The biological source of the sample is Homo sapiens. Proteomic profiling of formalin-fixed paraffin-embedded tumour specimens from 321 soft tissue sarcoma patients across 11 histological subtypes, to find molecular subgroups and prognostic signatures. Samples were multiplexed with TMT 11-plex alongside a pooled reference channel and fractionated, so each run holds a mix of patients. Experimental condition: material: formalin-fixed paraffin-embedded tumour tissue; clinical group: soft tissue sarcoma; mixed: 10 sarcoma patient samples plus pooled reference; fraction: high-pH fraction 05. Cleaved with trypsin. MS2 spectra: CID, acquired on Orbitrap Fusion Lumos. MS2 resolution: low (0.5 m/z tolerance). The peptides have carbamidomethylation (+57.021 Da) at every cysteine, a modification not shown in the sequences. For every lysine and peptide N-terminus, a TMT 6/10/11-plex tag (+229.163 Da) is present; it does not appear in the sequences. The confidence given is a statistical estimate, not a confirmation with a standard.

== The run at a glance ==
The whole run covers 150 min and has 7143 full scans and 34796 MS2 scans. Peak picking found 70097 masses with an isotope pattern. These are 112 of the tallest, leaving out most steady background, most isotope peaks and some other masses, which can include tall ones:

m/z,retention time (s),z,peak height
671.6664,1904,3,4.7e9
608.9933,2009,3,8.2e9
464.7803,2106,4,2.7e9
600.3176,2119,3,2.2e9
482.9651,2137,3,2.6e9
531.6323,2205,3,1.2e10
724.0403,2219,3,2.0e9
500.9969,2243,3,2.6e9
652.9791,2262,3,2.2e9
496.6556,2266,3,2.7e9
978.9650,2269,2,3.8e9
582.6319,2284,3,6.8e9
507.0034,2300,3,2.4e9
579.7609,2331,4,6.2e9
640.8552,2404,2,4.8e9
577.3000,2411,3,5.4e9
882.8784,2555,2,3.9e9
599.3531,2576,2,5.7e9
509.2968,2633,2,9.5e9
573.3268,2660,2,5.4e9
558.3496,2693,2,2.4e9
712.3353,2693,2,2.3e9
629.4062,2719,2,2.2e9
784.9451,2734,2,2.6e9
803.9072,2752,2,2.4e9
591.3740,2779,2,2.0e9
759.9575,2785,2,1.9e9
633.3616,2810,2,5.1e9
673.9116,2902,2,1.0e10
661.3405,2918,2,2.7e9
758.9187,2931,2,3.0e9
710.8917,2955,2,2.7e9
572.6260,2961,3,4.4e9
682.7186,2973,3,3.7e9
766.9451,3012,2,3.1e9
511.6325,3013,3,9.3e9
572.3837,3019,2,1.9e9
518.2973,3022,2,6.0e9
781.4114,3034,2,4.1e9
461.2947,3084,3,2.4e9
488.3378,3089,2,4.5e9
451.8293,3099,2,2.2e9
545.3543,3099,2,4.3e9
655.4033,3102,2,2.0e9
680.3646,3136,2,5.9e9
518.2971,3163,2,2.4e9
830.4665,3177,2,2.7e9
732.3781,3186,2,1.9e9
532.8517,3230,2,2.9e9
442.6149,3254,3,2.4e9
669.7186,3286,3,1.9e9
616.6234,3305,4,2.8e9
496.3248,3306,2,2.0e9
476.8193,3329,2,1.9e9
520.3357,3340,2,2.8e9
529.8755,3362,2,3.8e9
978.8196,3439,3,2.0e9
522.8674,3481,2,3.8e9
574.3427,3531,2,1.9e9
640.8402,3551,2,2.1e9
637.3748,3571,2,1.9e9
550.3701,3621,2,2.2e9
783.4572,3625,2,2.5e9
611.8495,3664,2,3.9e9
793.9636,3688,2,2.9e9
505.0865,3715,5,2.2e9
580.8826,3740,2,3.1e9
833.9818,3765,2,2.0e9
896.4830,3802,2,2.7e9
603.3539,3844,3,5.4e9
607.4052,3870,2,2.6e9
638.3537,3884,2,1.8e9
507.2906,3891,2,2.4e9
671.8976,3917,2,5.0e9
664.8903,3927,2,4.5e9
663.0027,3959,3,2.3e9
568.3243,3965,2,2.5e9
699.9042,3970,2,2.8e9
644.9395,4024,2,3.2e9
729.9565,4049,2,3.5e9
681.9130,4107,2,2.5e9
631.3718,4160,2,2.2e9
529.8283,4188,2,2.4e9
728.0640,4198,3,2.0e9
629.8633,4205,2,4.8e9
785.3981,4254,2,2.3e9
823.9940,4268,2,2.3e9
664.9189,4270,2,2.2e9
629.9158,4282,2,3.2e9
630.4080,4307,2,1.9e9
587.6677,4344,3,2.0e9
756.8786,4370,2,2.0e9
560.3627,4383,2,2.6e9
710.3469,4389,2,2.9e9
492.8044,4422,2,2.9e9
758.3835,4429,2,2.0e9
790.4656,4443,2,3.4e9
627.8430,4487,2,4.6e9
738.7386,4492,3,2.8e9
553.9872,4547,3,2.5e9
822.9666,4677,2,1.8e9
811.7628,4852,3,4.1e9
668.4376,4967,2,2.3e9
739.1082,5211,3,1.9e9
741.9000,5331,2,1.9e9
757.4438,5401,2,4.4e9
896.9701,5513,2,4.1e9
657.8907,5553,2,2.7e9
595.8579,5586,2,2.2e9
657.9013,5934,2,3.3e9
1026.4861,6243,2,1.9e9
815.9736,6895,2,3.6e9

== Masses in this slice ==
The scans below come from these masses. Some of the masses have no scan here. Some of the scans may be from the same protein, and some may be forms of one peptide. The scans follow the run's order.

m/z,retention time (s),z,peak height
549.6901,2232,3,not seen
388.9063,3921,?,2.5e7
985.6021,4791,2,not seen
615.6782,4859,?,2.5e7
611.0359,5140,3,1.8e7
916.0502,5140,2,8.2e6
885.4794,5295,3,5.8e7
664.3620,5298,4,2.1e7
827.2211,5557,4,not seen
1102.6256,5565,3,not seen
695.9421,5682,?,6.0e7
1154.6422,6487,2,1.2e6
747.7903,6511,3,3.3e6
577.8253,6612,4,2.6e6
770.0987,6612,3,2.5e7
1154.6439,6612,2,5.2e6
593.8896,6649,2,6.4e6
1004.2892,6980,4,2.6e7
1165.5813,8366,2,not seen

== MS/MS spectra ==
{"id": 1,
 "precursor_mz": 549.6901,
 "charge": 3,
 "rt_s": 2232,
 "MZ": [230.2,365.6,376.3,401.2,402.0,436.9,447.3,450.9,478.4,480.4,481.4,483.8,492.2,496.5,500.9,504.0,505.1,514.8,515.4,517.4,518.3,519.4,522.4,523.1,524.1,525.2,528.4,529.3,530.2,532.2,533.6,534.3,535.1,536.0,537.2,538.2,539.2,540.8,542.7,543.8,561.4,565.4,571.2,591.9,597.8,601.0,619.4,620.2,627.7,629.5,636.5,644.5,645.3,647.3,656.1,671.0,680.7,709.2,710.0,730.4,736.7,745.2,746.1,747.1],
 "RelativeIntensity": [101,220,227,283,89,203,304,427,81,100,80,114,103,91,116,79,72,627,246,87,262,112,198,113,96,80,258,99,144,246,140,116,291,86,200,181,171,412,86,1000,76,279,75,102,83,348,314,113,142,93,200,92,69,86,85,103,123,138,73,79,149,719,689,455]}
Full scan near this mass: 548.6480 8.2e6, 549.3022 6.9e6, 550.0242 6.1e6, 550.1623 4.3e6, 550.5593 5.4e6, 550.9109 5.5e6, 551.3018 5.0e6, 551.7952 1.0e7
Marked peaks: y(1) +K (376.3); y(2) +A (447.3); y(3) +A (518.3); y(4) +T (619.4); b(3)++ +KE[Methyl]A (401.2); b(4)++ +V (450.9); b(5)++ +Q (514.8); b(6)++ +T (565.4); b(7)++ +A (601.0); b(8)++ +A (636.5); precursor-H2O+++ (543.8); y(3) isotope (519.4); y(4) isotope (620.2)
Sequence: KE[Methyl]AVQTAAK, probable, 90%
Source protein: Aspartyl aminopeptidase (DNPEP, Q9ULA0)

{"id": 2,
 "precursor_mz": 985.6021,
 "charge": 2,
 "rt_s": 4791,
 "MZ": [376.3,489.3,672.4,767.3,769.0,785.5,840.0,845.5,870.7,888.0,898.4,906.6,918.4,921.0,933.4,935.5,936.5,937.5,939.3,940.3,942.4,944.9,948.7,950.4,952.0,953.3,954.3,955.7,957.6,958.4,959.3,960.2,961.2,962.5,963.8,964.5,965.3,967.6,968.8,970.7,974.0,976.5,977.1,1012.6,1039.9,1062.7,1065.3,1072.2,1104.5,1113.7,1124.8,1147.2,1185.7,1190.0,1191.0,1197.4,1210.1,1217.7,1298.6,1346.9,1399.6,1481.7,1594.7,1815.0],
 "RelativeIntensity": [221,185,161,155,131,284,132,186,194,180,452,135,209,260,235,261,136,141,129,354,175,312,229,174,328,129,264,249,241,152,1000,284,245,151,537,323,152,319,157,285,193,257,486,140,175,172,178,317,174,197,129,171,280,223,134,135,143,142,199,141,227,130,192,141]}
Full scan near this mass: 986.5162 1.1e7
Marked peaks: y(1) +K (376.3); y(2) +I (489.3); y(5) +NNQ (845.5); y(6) +N (959.3); y(7) +L (1072.2); y(8) +L (1185.7); y(9) +L (1298.6); y(10) +T (1399.6); b(4) (672.4); b(5) +L (785.5); b(6) +L (898.4); b(11) (1481.7); b(12) +I (1594.7); y(6)-NH3 (942.4); b(5)-H2O (767.3); precursor-H2O++ (976.5); y(6) isotope (960.2)
Sequence: NLNTLLLNNNQIK, confident, 99%
Source protein: Peroxidasin homolog (PXDN, Q92626)

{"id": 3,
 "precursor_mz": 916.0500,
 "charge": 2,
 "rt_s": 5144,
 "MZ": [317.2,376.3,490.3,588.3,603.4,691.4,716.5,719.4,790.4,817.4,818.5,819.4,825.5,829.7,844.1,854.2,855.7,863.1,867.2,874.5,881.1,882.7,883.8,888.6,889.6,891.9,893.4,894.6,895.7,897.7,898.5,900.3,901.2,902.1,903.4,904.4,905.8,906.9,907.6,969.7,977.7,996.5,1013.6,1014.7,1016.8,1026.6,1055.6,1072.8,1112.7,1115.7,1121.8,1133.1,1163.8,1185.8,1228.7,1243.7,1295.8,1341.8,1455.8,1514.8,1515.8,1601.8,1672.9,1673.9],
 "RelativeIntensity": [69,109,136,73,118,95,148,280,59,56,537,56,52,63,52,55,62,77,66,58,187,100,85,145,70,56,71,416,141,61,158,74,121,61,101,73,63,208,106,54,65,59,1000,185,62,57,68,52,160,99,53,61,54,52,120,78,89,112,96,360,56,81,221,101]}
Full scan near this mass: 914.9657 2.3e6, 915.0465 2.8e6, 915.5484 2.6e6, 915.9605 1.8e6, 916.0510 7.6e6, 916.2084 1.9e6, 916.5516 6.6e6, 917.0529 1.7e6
Marked peaks: y(1) +K (376.3); y(2) +N (490.3); y(3) +I (603.4); y(4) +L (716.5); y(5) +I (829.7); y(7) +PS (1013.6); y(8) +V (1112.7); y(9) +M (1243.7); y(12) +PSS (1514.8); b(1) +S (317.2); b(4) +PSS (588.3); b(5) +M (719.4); b(6) +V (818.5); b(9) +PSI (1115.7); b(10) +L (1228.7); b(11) +I (1341.8); b(12) +N (1455.8); a(5) (691.4); a(6) (790.4); precursor-H2O++ (906.9); b(6) isotope (819.4); y(7) isotope (1014.7); y(12) isotope (1515.8)
Sequence: SPSSMVPSILINK, confident, 99%
Source protein: Glutathione hydrolase 5 proenzyme (GGT5, P36269)

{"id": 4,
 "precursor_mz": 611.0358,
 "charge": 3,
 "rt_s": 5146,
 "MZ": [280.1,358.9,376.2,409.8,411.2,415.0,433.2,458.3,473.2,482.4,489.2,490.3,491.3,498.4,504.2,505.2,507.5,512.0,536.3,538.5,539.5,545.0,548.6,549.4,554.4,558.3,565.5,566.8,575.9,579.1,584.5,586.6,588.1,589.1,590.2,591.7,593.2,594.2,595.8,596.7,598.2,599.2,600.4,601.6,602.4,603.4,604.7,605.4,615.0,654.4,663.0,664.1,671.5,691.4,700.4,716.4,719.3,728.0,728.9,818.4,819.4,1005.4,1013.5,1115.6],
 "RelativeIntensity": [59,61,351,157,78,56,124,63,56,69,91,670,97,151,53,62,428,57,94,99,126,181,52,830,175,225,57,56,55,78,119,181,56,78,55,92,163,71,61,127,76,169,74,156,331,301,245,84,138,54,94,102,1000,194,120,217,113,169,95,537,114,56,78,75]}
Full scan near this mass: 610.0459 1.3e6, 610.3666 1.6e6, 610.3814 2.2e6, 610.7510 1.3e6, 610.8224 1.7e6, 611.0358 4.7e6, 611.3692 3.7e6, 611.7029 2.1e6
Same neutral mass as scan 3, in a different charge state and at about the same time. Recurring here: that scan's b(5), b(6), b(9), y(1), y(2), y(3), y(4) and y(7).
Marked peaks: y(1) +K (376.2); y(2) +N (490.3); y(3) +I (603.4); y(4) +L (716.4); y(4)++ (358.9); y(7) +PSI (1013.5); y(7)++ (507.5); b(4) (588.1); b(5) +M (719.3); b(6) +V (818.4); b(6)++ (409.8); b(7)++ +P (458.3); b(9) +SI (1115.6); b(9)++ (558.3); b(10)++ +L (615.0); b(11)++ +I (671.5); y(7)-H2O++ (498.4); y(11)-H2O++ (700.4); b(9)-H2O++ (549.4); a(5) (691.4); precursor-H2O+++ (605.4); y(2) isotope (491.3); b(6) isotope (819.4)
Sequence: SPSSMVPSILINK, confident, 99%
Source protein: Glutathione hydrolase 5 proenzyme (GGT5, P36269)

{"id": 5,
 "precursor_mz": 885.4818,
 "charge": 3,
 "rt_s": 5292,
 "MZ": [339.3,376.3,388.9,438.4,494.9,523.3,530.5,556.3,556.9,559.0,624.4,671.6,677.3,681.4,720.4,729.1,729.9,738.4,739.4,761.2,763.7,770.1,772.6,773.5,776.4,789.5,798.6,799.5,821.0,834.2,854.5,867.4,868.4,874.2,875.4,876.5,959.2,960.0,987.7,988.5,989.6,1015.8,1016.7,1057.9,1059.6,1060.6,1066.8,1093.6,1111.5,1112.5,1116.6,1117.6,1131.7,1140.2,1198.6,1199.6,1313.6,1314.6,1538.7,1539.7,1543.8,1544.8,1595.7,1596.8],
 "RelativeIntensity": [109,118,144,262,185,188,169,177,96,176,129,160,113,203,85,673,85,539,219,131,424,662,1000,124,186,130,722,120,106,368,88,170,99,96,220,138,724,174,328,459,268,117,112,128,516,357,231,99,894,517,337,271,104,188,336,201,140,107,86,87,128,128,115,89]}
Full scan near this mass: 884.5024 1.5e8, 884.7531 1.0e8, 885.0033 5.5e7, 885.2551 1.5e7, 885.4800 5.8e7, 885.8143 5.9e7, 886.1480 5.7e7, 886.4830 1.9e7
Marked peaks: y(1) +K (376.3); y(2) +F (523.3); y(3) +T (624.4); y(4) +G (681.4); y(5) +G (738.4); y(6) +E (867.4); y(8) +PF (1111.5); y(8)++ (556.3); y(9) +S (1198.6); y(10) +D (1313.6); y(12) +PQ (1538.7); y(12)++ (770.1); y(13) +G (1595.7); y(13)++ (798.6); y(14)++ +A (834.2); y(19)++ (1131.7); b(3) +YFH (677.3); b(3)++ (339.3); b(4) +V (776.4); b(4)++ (388.9); b(5) +V (875.4); b(5)++ (438.4); b(6) +I (988.5); b(6)++ (494.9); b(7) +A (1059.6); b(7)++ (530.5); b(8) +G (1116.6); b(8)++ (559.0); b(10)++ +PQ (671.6); b(11)++ +D (729.1); b(12) +S (1543.8); b(12)++ (772.6); b(13)++ +P (821.0); b(15)++ +FE (959.2); b(16)++ +G (987.7); b(17)++ +G (1015.8); b(18)++ +T (1066.8); b(19)++ +F (1140.2); y(8)-H2O (1093.6); y(13)-H2O++ (789.5); y(5) isotope (739.4); y(6) isotope (868.4); b(5) isotope (876.5); b(7) isotope (1060.6); y(8) isotope (1112.5); b(8) isotope (1117.6); y(9) isotope (1199.6); y(10) isotope (1314.6); y(12) isotope (1539.7); b(12) isotope (1544.8); y(13) isotope (1596.8)
Sequence: YFHVVIAGPQDSPFEGGTFK, confident, 99%
Source protein: Ubiquitin-conjugating enzyme E2 N (UBE2N, P61088)

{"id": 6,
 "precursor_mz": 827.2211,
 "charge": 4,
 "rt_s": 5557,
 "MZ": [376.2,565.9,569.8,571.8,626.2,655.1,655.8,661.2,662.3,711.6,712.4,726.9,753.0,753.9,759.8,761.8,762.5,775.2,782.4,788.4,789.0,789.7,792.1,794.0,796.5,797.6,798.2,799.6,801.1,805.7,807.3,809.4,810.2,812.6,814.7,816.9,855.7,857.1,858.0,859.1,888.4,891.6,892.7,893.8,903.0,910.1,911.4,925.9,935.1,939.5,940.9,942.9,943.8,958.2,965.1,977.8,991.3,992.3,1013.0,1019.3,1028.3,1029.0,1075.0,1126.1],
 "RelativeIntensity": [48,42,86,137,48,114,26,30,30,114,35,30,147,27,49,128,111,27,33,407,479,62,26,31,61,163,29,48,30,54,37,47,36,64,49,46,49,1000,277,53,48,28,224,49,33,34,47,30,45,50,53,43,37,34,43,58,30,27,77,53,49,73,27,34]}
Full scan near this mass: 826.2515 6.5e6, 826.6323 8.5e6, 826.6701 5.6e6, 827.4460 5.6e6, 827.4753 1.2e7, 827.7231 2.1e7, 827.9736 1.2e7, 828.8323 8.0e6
Marked peaks: y(1) +K (376.2); y(12)++ (857.1); y(12)+++ (571.8); y(13)++ +A (892.7); y(16)++ +GLT (1028.3); b(8)++ (569.8); b(10)++ +LG (655.1); b(11)++ +L (711.6); b(12)++ +T (761.8); b(13)++ +A (797.6); b(12)-H2O++ (753.0); b(13)-H2O++ (788.4)
Sequence: ENNAVYAFLGLTAPPGSKEAE[Methyl]VQAK, unlikely, 30% / something else, likely, 70%
Source protein: Adapter SH3BGRL (SH3BGRL, O75368), if the peptide is right

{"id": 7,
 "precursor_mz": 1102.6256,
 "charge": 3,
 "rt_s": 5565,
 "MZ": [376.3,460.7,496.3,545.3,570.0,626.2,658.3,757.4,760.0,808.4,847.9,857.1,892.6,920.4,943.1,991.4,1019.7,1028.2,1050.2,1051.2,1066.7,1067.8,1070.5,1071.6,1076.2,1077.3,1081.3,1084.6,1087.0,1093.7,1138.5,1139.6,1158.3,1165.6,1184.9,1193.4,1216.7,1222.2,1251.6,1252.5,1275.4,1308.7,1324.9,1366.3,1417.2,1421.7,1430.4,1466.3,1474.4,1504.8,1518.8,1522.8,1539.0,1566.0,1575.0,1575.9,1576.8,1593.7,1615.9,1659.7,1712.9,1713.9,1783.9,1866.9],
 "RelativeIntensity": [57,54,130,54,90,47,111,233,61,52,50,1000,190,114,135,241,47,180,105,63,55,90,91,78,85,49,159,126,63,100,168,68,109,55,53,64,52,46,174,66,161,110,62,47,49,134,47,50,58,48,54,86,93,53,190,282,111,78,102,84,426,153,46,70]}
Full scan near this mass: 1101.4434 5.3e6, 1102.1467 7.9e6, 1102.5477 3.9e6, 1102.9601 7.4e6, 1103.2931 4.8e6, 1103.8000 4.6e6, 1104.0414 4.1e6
Marked peaks: y(1) +K (376.3); y(10) (1518.8); y(10)++ (760.0); y(11) +P (1615.9); y(11)++ (808.4); y(12) +P (1712.9); y(12)++ (857.1); y(13) +A (1783.9); y(13)++ (892.6); y(14)++ +T (943.1); y(16)++ +GL (1028.2); y(17)++ +L (1084.6); y(18)++ +F (1158.3); y(20)++ +YA (1275.4); y(21)++ +V (1324.9); y(23)++ +NA (1417.2); y(24)++ +N (1474.4); b(4) (658.3); b(5) +V (757.4); b(6) +Y (920.4); b(6)++ (460.7); b(7) +A (991.4); b(7)++ (496.3); b(8) +F (1138.5); b(8)++ (570.0); b(9) +L (1251.6); b(10) +G (1308.7); b(11) +L (1421.7); b(12) +T (1522.8); b(13) +A (1593.7); b(19)++ (1216.7); b(22)++ +AEV (1366.3); b(23)++ +Q (1430.4); y(12)-H2O++ (847.9); b(12)-H2O (1504.8); b(13)-H2O (1575.9); b(8) isotope (1139.6); b(9) isotope (1252.5); b(13)-H2O isotope (1576.8); y(12) isotope (1713.9)
Sequence: ENNAVYAFLGLTAPPGSKE[Methyl]AEVQAK, likely, 75% / ENNAVYAFLGLTAPPGSKEAE[Methyl]VQAK, unlikely, 10% / something else, unlikely, 15%
Source protein: Adapter SH3BGRL (SH3BGRL, O75368)

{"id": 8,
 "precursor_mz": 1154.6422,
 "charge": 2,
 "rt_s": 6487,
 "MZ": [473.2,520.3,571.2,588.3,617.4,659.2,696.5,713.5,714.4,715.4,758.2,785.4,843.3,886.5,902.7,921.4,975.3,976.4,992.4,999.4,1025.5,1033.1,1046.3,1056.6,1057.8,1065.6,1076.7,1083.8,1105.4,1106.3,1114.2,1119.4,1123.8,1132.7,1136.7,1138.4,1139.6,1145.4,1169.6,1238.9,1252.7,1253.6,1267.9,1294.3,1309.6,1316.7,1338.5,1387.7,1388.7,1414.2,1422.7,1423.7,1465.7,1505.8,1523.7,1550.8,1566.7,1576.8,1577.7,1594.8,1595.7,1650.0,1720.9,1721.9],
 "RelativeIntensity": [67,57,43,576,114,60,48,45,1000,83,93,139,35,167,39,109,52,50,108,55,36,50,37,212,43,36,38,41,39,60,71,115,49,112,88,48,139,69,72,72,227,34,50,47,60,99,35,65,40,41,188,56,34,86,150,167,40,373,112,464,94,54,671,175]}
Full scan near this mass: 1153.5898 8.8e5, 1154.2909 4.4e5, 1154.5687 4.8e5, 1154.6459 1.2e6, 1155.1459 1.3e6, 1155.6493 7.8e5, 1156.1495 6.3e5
Marked peaks: y(3) +GSK (520.3); y(4) +P (617.4); y(5) +P (714.4); y(6) +A (785.4); y(7) +T (886.5); y(9) +GL (1056.6); y(10) +L (1169.6); y(11) +F (1316.7); y(12) +A (1387.7); y(13) +Y (1550.8); y(14) +V (1650.0); y(15) +A (1720.9); b(2) +EN (473.2); b(3) +N[Deamidated] (588.3); b(4) +A (659.2); b(5) +V (758.2); b(6) +Y (921.4); b(7) +A (992.4); b(8) +F (1139.6); b(9) +L (1252.7); b(10) +G (1309.6); b(11) +L (1422.7); b(12) +T (1523.7); b(13) +A (1594.8); y(5)-H2O (696.5); b(3)-NH3 (571.2); b(12)-H2O (1505.8); b(13)-H2O (1576.8); a(13) (1566.7); y(5) isotope (715.4); y(9) isotope (1057.8); b(9) isotope (1253.6); y(12) isotope (1388.7); b(11) isotope (1423.7); b(13)-H2O isotope (1577.7); b(13) isotope (1595.7); y(15) isotope (1721.9)
Sequence: ENN[Deamidated]AVYAFLGLTAPPGSK, probable, 95% / EN[Deamidated]NAVYAFLGLTAPPGSK, unlikely, 5%
Source protein: Adapter SH3BGRL (SH3BGRL, O75368)

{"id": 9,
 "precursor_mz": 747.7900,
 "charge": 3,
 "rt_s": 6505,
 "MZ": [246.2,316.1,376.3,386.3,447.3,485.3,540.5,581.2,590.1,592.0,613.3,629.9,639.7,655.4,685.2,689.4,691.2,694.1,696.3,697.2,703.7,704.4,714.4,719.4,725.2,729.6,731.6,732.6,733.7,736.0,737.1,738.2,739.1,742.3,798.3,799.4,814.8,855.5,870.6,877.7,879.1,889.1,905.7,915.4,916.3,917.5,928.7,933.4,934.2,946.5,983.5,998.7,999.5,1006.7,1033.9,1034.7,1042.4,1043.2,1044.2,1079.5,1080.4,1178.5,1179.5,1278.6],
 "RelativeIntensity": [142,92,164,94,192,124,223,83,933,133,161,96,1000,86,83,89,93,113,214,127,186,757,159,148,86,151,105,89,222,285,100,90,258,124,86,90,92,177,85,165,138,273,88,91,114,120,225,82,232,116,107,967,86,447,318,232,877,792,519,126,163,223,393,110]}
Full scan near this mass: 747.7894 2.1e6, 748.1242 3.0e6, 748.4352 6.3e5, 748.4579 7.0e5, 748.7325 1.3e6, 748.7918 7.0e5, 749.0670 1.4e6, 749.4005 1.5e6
Marked peaks: no ion series assigned
Sequence: unassigned

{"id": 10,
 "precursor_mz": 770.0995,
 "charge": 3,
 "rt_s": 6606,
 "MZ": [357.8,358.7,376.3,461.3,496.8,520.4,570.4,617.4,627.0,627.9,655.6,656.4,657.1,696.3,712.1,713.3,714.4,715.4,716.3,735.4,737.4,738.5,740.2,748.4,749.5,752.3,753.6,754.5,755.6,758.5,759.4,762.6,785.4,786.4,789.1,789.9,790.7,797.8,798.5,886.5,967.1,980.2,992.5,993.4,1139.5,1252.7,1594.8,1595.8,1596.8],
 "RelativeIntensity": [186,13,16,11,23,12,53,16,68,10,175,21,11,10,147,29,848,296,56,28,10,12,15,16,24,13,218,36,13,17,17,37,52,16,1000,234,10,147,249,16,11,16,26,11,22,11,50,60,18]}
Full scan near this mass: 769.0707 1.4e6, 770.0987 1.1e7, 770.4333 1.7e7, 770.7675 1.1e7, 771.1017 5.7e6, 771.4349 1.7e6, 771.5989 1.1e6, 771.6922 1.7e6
Marked peaks: y(1) +K (376.3); y(4) +PGS (617.4); y(5) +P (714.4); y(5)++ (357.8); y(6) +A (785.4); b(7) (992.5); b(7)++ (496.8); b(8) +F (1139.5); b(9)++ +L (627.0); b(10)++ +G (655.6); b(11)++ +L (712.1); b(12)++ +T (762.6); b(13) +A (1594.8); b(13)++ (797.8); b(12)-H2O++ (753.6); b(13)-H2O++ (789.1); y(5) isotope (715.4); y(6) isotope (786.4); b(7) isotope (993.4); b(13) isotope (1595.8)
Sequence: ENN[Deamidated]AVYAFLGLTAPPGSK, possible, 50% / EN[Deamidated]NAVYAFLGLTAPPGSK, possible, 45%
Source protein: Adapter SH3BGRL (SH3BGRL, O75368)

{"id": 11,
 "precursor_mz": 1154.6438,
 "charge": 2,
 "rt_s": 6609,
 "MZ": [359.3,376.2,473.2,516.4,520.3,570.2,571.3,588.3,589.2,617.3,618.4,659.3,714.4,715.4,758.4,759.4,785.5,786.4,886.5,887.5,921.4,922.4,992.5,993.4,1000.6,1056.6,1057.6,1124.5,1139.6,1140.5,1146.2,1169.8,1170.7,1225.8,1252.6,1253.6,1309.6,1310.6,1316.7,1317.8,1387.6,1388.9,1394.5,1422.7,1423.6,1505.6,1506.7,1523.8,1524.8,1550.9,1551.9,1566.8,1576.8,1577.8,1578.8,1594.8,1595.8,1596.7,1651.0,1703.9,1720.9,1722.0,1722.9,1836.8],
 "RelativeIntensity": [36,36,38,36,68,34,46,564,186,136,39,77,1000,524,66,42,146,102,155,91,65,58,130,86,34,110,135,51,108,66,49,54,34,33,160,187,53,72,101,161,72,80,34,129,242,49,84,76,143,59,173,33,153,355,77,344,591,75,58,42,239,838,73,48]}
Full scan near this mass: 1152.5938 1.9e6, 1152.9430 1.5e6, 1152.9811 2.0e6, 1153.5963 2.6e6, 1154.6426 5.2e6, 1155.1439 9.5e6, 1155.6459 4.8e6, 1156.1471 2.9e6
Same precursor as scan 8, but 2 min later. Shared peaks include scan 8's y(5), y(6), y(7), y(9), y(10), y(11), y(13) and y(15).
Marked peaks: y(1) +K (376.2); y(3) +GS (520.3); y(4) +P (617.3); y(5) +P (714.4); y(6) +A (785.5); y(7) +T (886.5); y(9) +GL (1056.6); y(10) +L (1169.8); y(11) +F (1316.7); y(13) +YA (1550.9); y(15) +AV (1720.9); b(2) +EN (473.2); b(3) +N[Deamidated] (588.3); b(4) +A (659.3); b(5) +V (758.4); b(6) +Y (921.4); b(7) +A (992.5); b(8) +F (1139.6); b(9) +L (1252.6); b(10) +G (1309.6); b(11) +L (1422.7); b(12) +T (1523.8); b(13) +A (1594.8); y(15)-NH3 (1703.9); b(3)-H2O (570.2); b(3)-NH3 (571.3); b(12)-H2O (1505.6); b(12)-NH3 (1506.7); b(13)-H2O (1576.8); b(13)-NH3 (1577.8); a(13) (1566.8); b(3) isotope (589.2); y(4) isotope (618.4); y(5) isotope (715.4); b(5) isotope (759.4); y(7) isotope (887.5); b(7) isotope (993.4); b(8) isotope (1140.5); y(10) isotope (1170.7); b(13)-NH3 isotope (1578.8)
Sequence: ENN[Deamidated]AVYAFLGLTAPPGSK, probable, 95%
Source protein: Adapter SH3BGRL (SH3BGRL, O75368)

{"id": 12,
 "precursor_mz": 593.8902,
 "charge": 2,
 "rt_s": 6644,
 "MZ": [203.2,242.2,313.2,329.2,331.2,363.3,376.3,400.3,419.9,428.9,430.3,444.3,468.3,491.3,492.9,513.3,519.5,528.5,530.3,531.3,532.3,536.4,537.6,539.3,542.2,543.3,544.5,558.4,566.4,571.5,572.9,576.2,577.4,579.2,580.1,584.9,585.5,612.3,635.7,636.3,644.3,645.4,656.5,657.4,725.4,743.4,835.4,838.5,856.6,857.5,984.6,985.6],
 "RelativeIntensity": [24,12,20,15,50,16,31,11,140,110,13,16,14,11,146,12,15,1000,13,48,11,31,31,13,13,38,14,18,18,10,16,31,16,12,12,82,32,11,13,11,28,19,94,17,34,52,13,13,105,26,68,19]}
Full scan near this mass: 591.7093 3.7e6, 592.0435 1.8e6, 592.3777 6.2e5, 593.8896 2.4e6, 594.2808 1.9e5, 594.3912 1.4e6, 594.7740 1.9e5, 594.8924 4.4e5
Marked peaks: y(2) +AL (203.2); y(5) +SIQ (531.3); y(6) +L (644.3); b(3) +TVL (543.3); b(4) +L (656.5); b(5) +S (743.4); b(7) +IQ (984.6); b(5)-H2O (725.4); y(8) or b(6) (856.6); precursor-H2O++ (584.9); y(5) isotope (532.3); b(3) isotope (544.5); b(4) isotope (657.4); b(7) isotope (985.6)
Sequence: TVLLSIQAL, probable, 95%
Source protein: Ubiquitin-conjugating enzyme E2 N (UBE2N, P61088) (or a close relative)

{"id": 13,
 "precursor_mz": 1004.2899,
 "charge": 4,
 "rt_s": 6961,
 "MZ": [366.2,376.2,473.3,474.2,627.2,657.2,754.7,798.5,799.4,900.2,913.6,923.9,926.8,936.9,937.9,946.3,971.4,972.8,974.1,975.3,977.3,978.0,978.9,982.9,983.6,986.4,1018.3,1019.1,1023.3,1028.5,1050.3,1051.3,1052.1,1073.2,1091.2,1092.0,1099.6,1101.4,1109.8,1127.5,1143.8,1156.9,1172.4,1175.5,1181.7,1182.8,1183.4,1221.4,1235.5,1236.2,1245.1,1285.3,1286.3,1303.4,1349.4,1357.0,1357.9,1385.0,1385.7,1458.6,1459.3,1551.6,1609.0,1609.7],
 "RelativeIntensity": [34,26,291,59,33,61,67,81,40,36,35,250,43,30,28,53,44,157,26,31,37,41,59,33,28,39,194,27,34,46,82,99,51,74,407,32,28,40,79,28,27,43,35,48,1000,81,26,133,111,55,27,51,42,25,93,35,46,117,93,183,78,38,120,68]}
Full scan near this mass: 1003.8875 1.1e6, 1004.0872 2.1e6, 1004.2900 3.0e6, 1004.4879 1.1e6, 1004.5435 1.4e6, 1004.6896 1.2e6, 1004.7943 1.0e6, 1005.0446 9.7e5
Marked peaks: y(1) +K (376.2); y(2) +P (473.3); y(5) +PDI (798.5); y(6) +D (913.6); y(7) +D (1028.5); y(8) +A (1099.6); b(9) (983.6); b(19)++ (1051.3); b(21)++ +PL (1156.9); b(22)++ +E (1221.4); b(24)++ +GA (1285.3); b(25)++ +Q (1349.4); b(26)++ +A (1385.0); b(27)++ +F (1458.6); b(29)++ +AD (1551.6); b(30)++ +D (1609.0); b(20)-H2O++ (1091.2); y(2) isotope (474.2); y(5) isotope (799.4)
Sequence: SGPGGGLVEEGELIEVVHLPLEGAQAFADDPDIPK, probable, 90%
Source protein: Uridine diphosphate glucose pyrophosphatase NUDT14 (NUDT14, O95848)

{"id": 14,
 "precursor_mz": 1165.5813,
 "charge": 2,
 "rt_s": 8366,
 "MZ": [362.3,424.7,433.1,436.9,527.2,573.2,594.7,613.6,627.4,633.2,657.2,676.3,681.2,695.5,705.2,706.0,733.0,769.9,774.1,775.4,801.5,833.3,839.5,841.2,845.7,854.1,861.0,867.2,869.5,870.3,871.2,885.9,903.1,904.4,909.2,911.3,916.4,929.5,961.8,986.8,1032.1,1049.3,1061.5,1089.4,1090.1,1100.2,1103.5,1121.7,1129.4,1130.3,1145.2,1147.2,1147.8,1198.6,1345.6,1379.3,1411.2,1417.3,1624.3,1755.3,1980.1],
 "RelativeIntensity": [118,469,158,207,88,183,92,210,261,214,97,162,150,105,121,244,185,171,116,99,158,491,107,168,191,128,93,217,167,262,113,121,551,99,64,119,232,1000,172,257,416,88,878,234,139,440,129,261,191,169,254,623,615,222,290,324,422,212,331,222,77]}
Marked peaks: no ion series assigned
Sequence: none found

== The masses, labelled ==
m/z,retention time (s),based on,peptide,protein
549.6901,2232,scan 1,KE[Methyl]AVQTAAK,DNPEP
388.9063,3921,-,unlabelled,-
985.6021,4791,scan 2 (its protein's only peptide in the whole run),NLNTLLLNNNQIK,PXDN (rests on one peptide)
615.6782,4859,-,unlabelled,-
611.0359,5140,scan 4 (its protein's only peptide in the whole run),SPSSMVPSILINK,GGT5 (rests on one peptide)
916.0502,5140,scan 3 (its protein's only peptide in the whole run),SPSSMVPSILINK,GGT5 (rests on one peptide)
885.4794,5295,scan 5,YFHVVIAGPQDSPFEGGTFK,UBE2N
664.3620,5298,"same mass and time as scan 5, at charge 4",YFHVVIAGPQDSPFEGGTFK,UBE2N
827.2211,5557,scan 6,ENNAVYAFLGLTAPPGSKEAE[Methyl]VQAK (only a guess),"SH3BGRL, if the peptide is right"
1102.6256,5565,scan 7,ENNAVYAFLGLTAPPGSKE[Methyl]AEVQAK (site uncertain),SH3BGRL
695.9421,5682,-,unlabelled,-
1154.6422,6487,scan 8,ENN[Deamidated]AVYAFLGLTAPPGSK (site uncertain),SH3BGRL
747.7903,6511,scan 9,unlabelled,-
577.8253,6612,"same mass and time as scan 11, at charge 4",ENN[Deamidated]AVYAFLGLTAPPGSK,SH3BGRL
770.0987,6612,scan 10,ENN[Deamidated]AVYAFLGLTAPPGSK (site uncertain),SH3BGRL
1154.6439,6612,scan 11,ENN[Deamidated]AVYAFLGLTAPPGSK,SH3BGRL
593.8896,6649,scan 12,TVLLSIQAL,UBE2N (or a close relative)
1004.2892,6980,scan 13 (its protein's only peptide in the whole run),SGPGGGLVEEGELIEVVHLPLEGAQAFADDPDIPK,NUDT14 (rests on one peptide)
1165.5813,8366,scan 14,unlabelled,-

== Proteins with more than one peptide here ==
- Scans 5 and 12: 2 peptides of Ubiquitin-conjugating enzyme E2 N (UBE2N, P61088). These scans cover residues 34-53 and 103-111 of its 152 residues. 1 of the peptides could also come from a close relative.
- Scans 7, 8, 10 and 11: 2 peptides of Adapter SH3BGRL (SH3BGRL, O75368). These scans cover residues 87-111 of its 114 residues. Scan 6 may belong here too.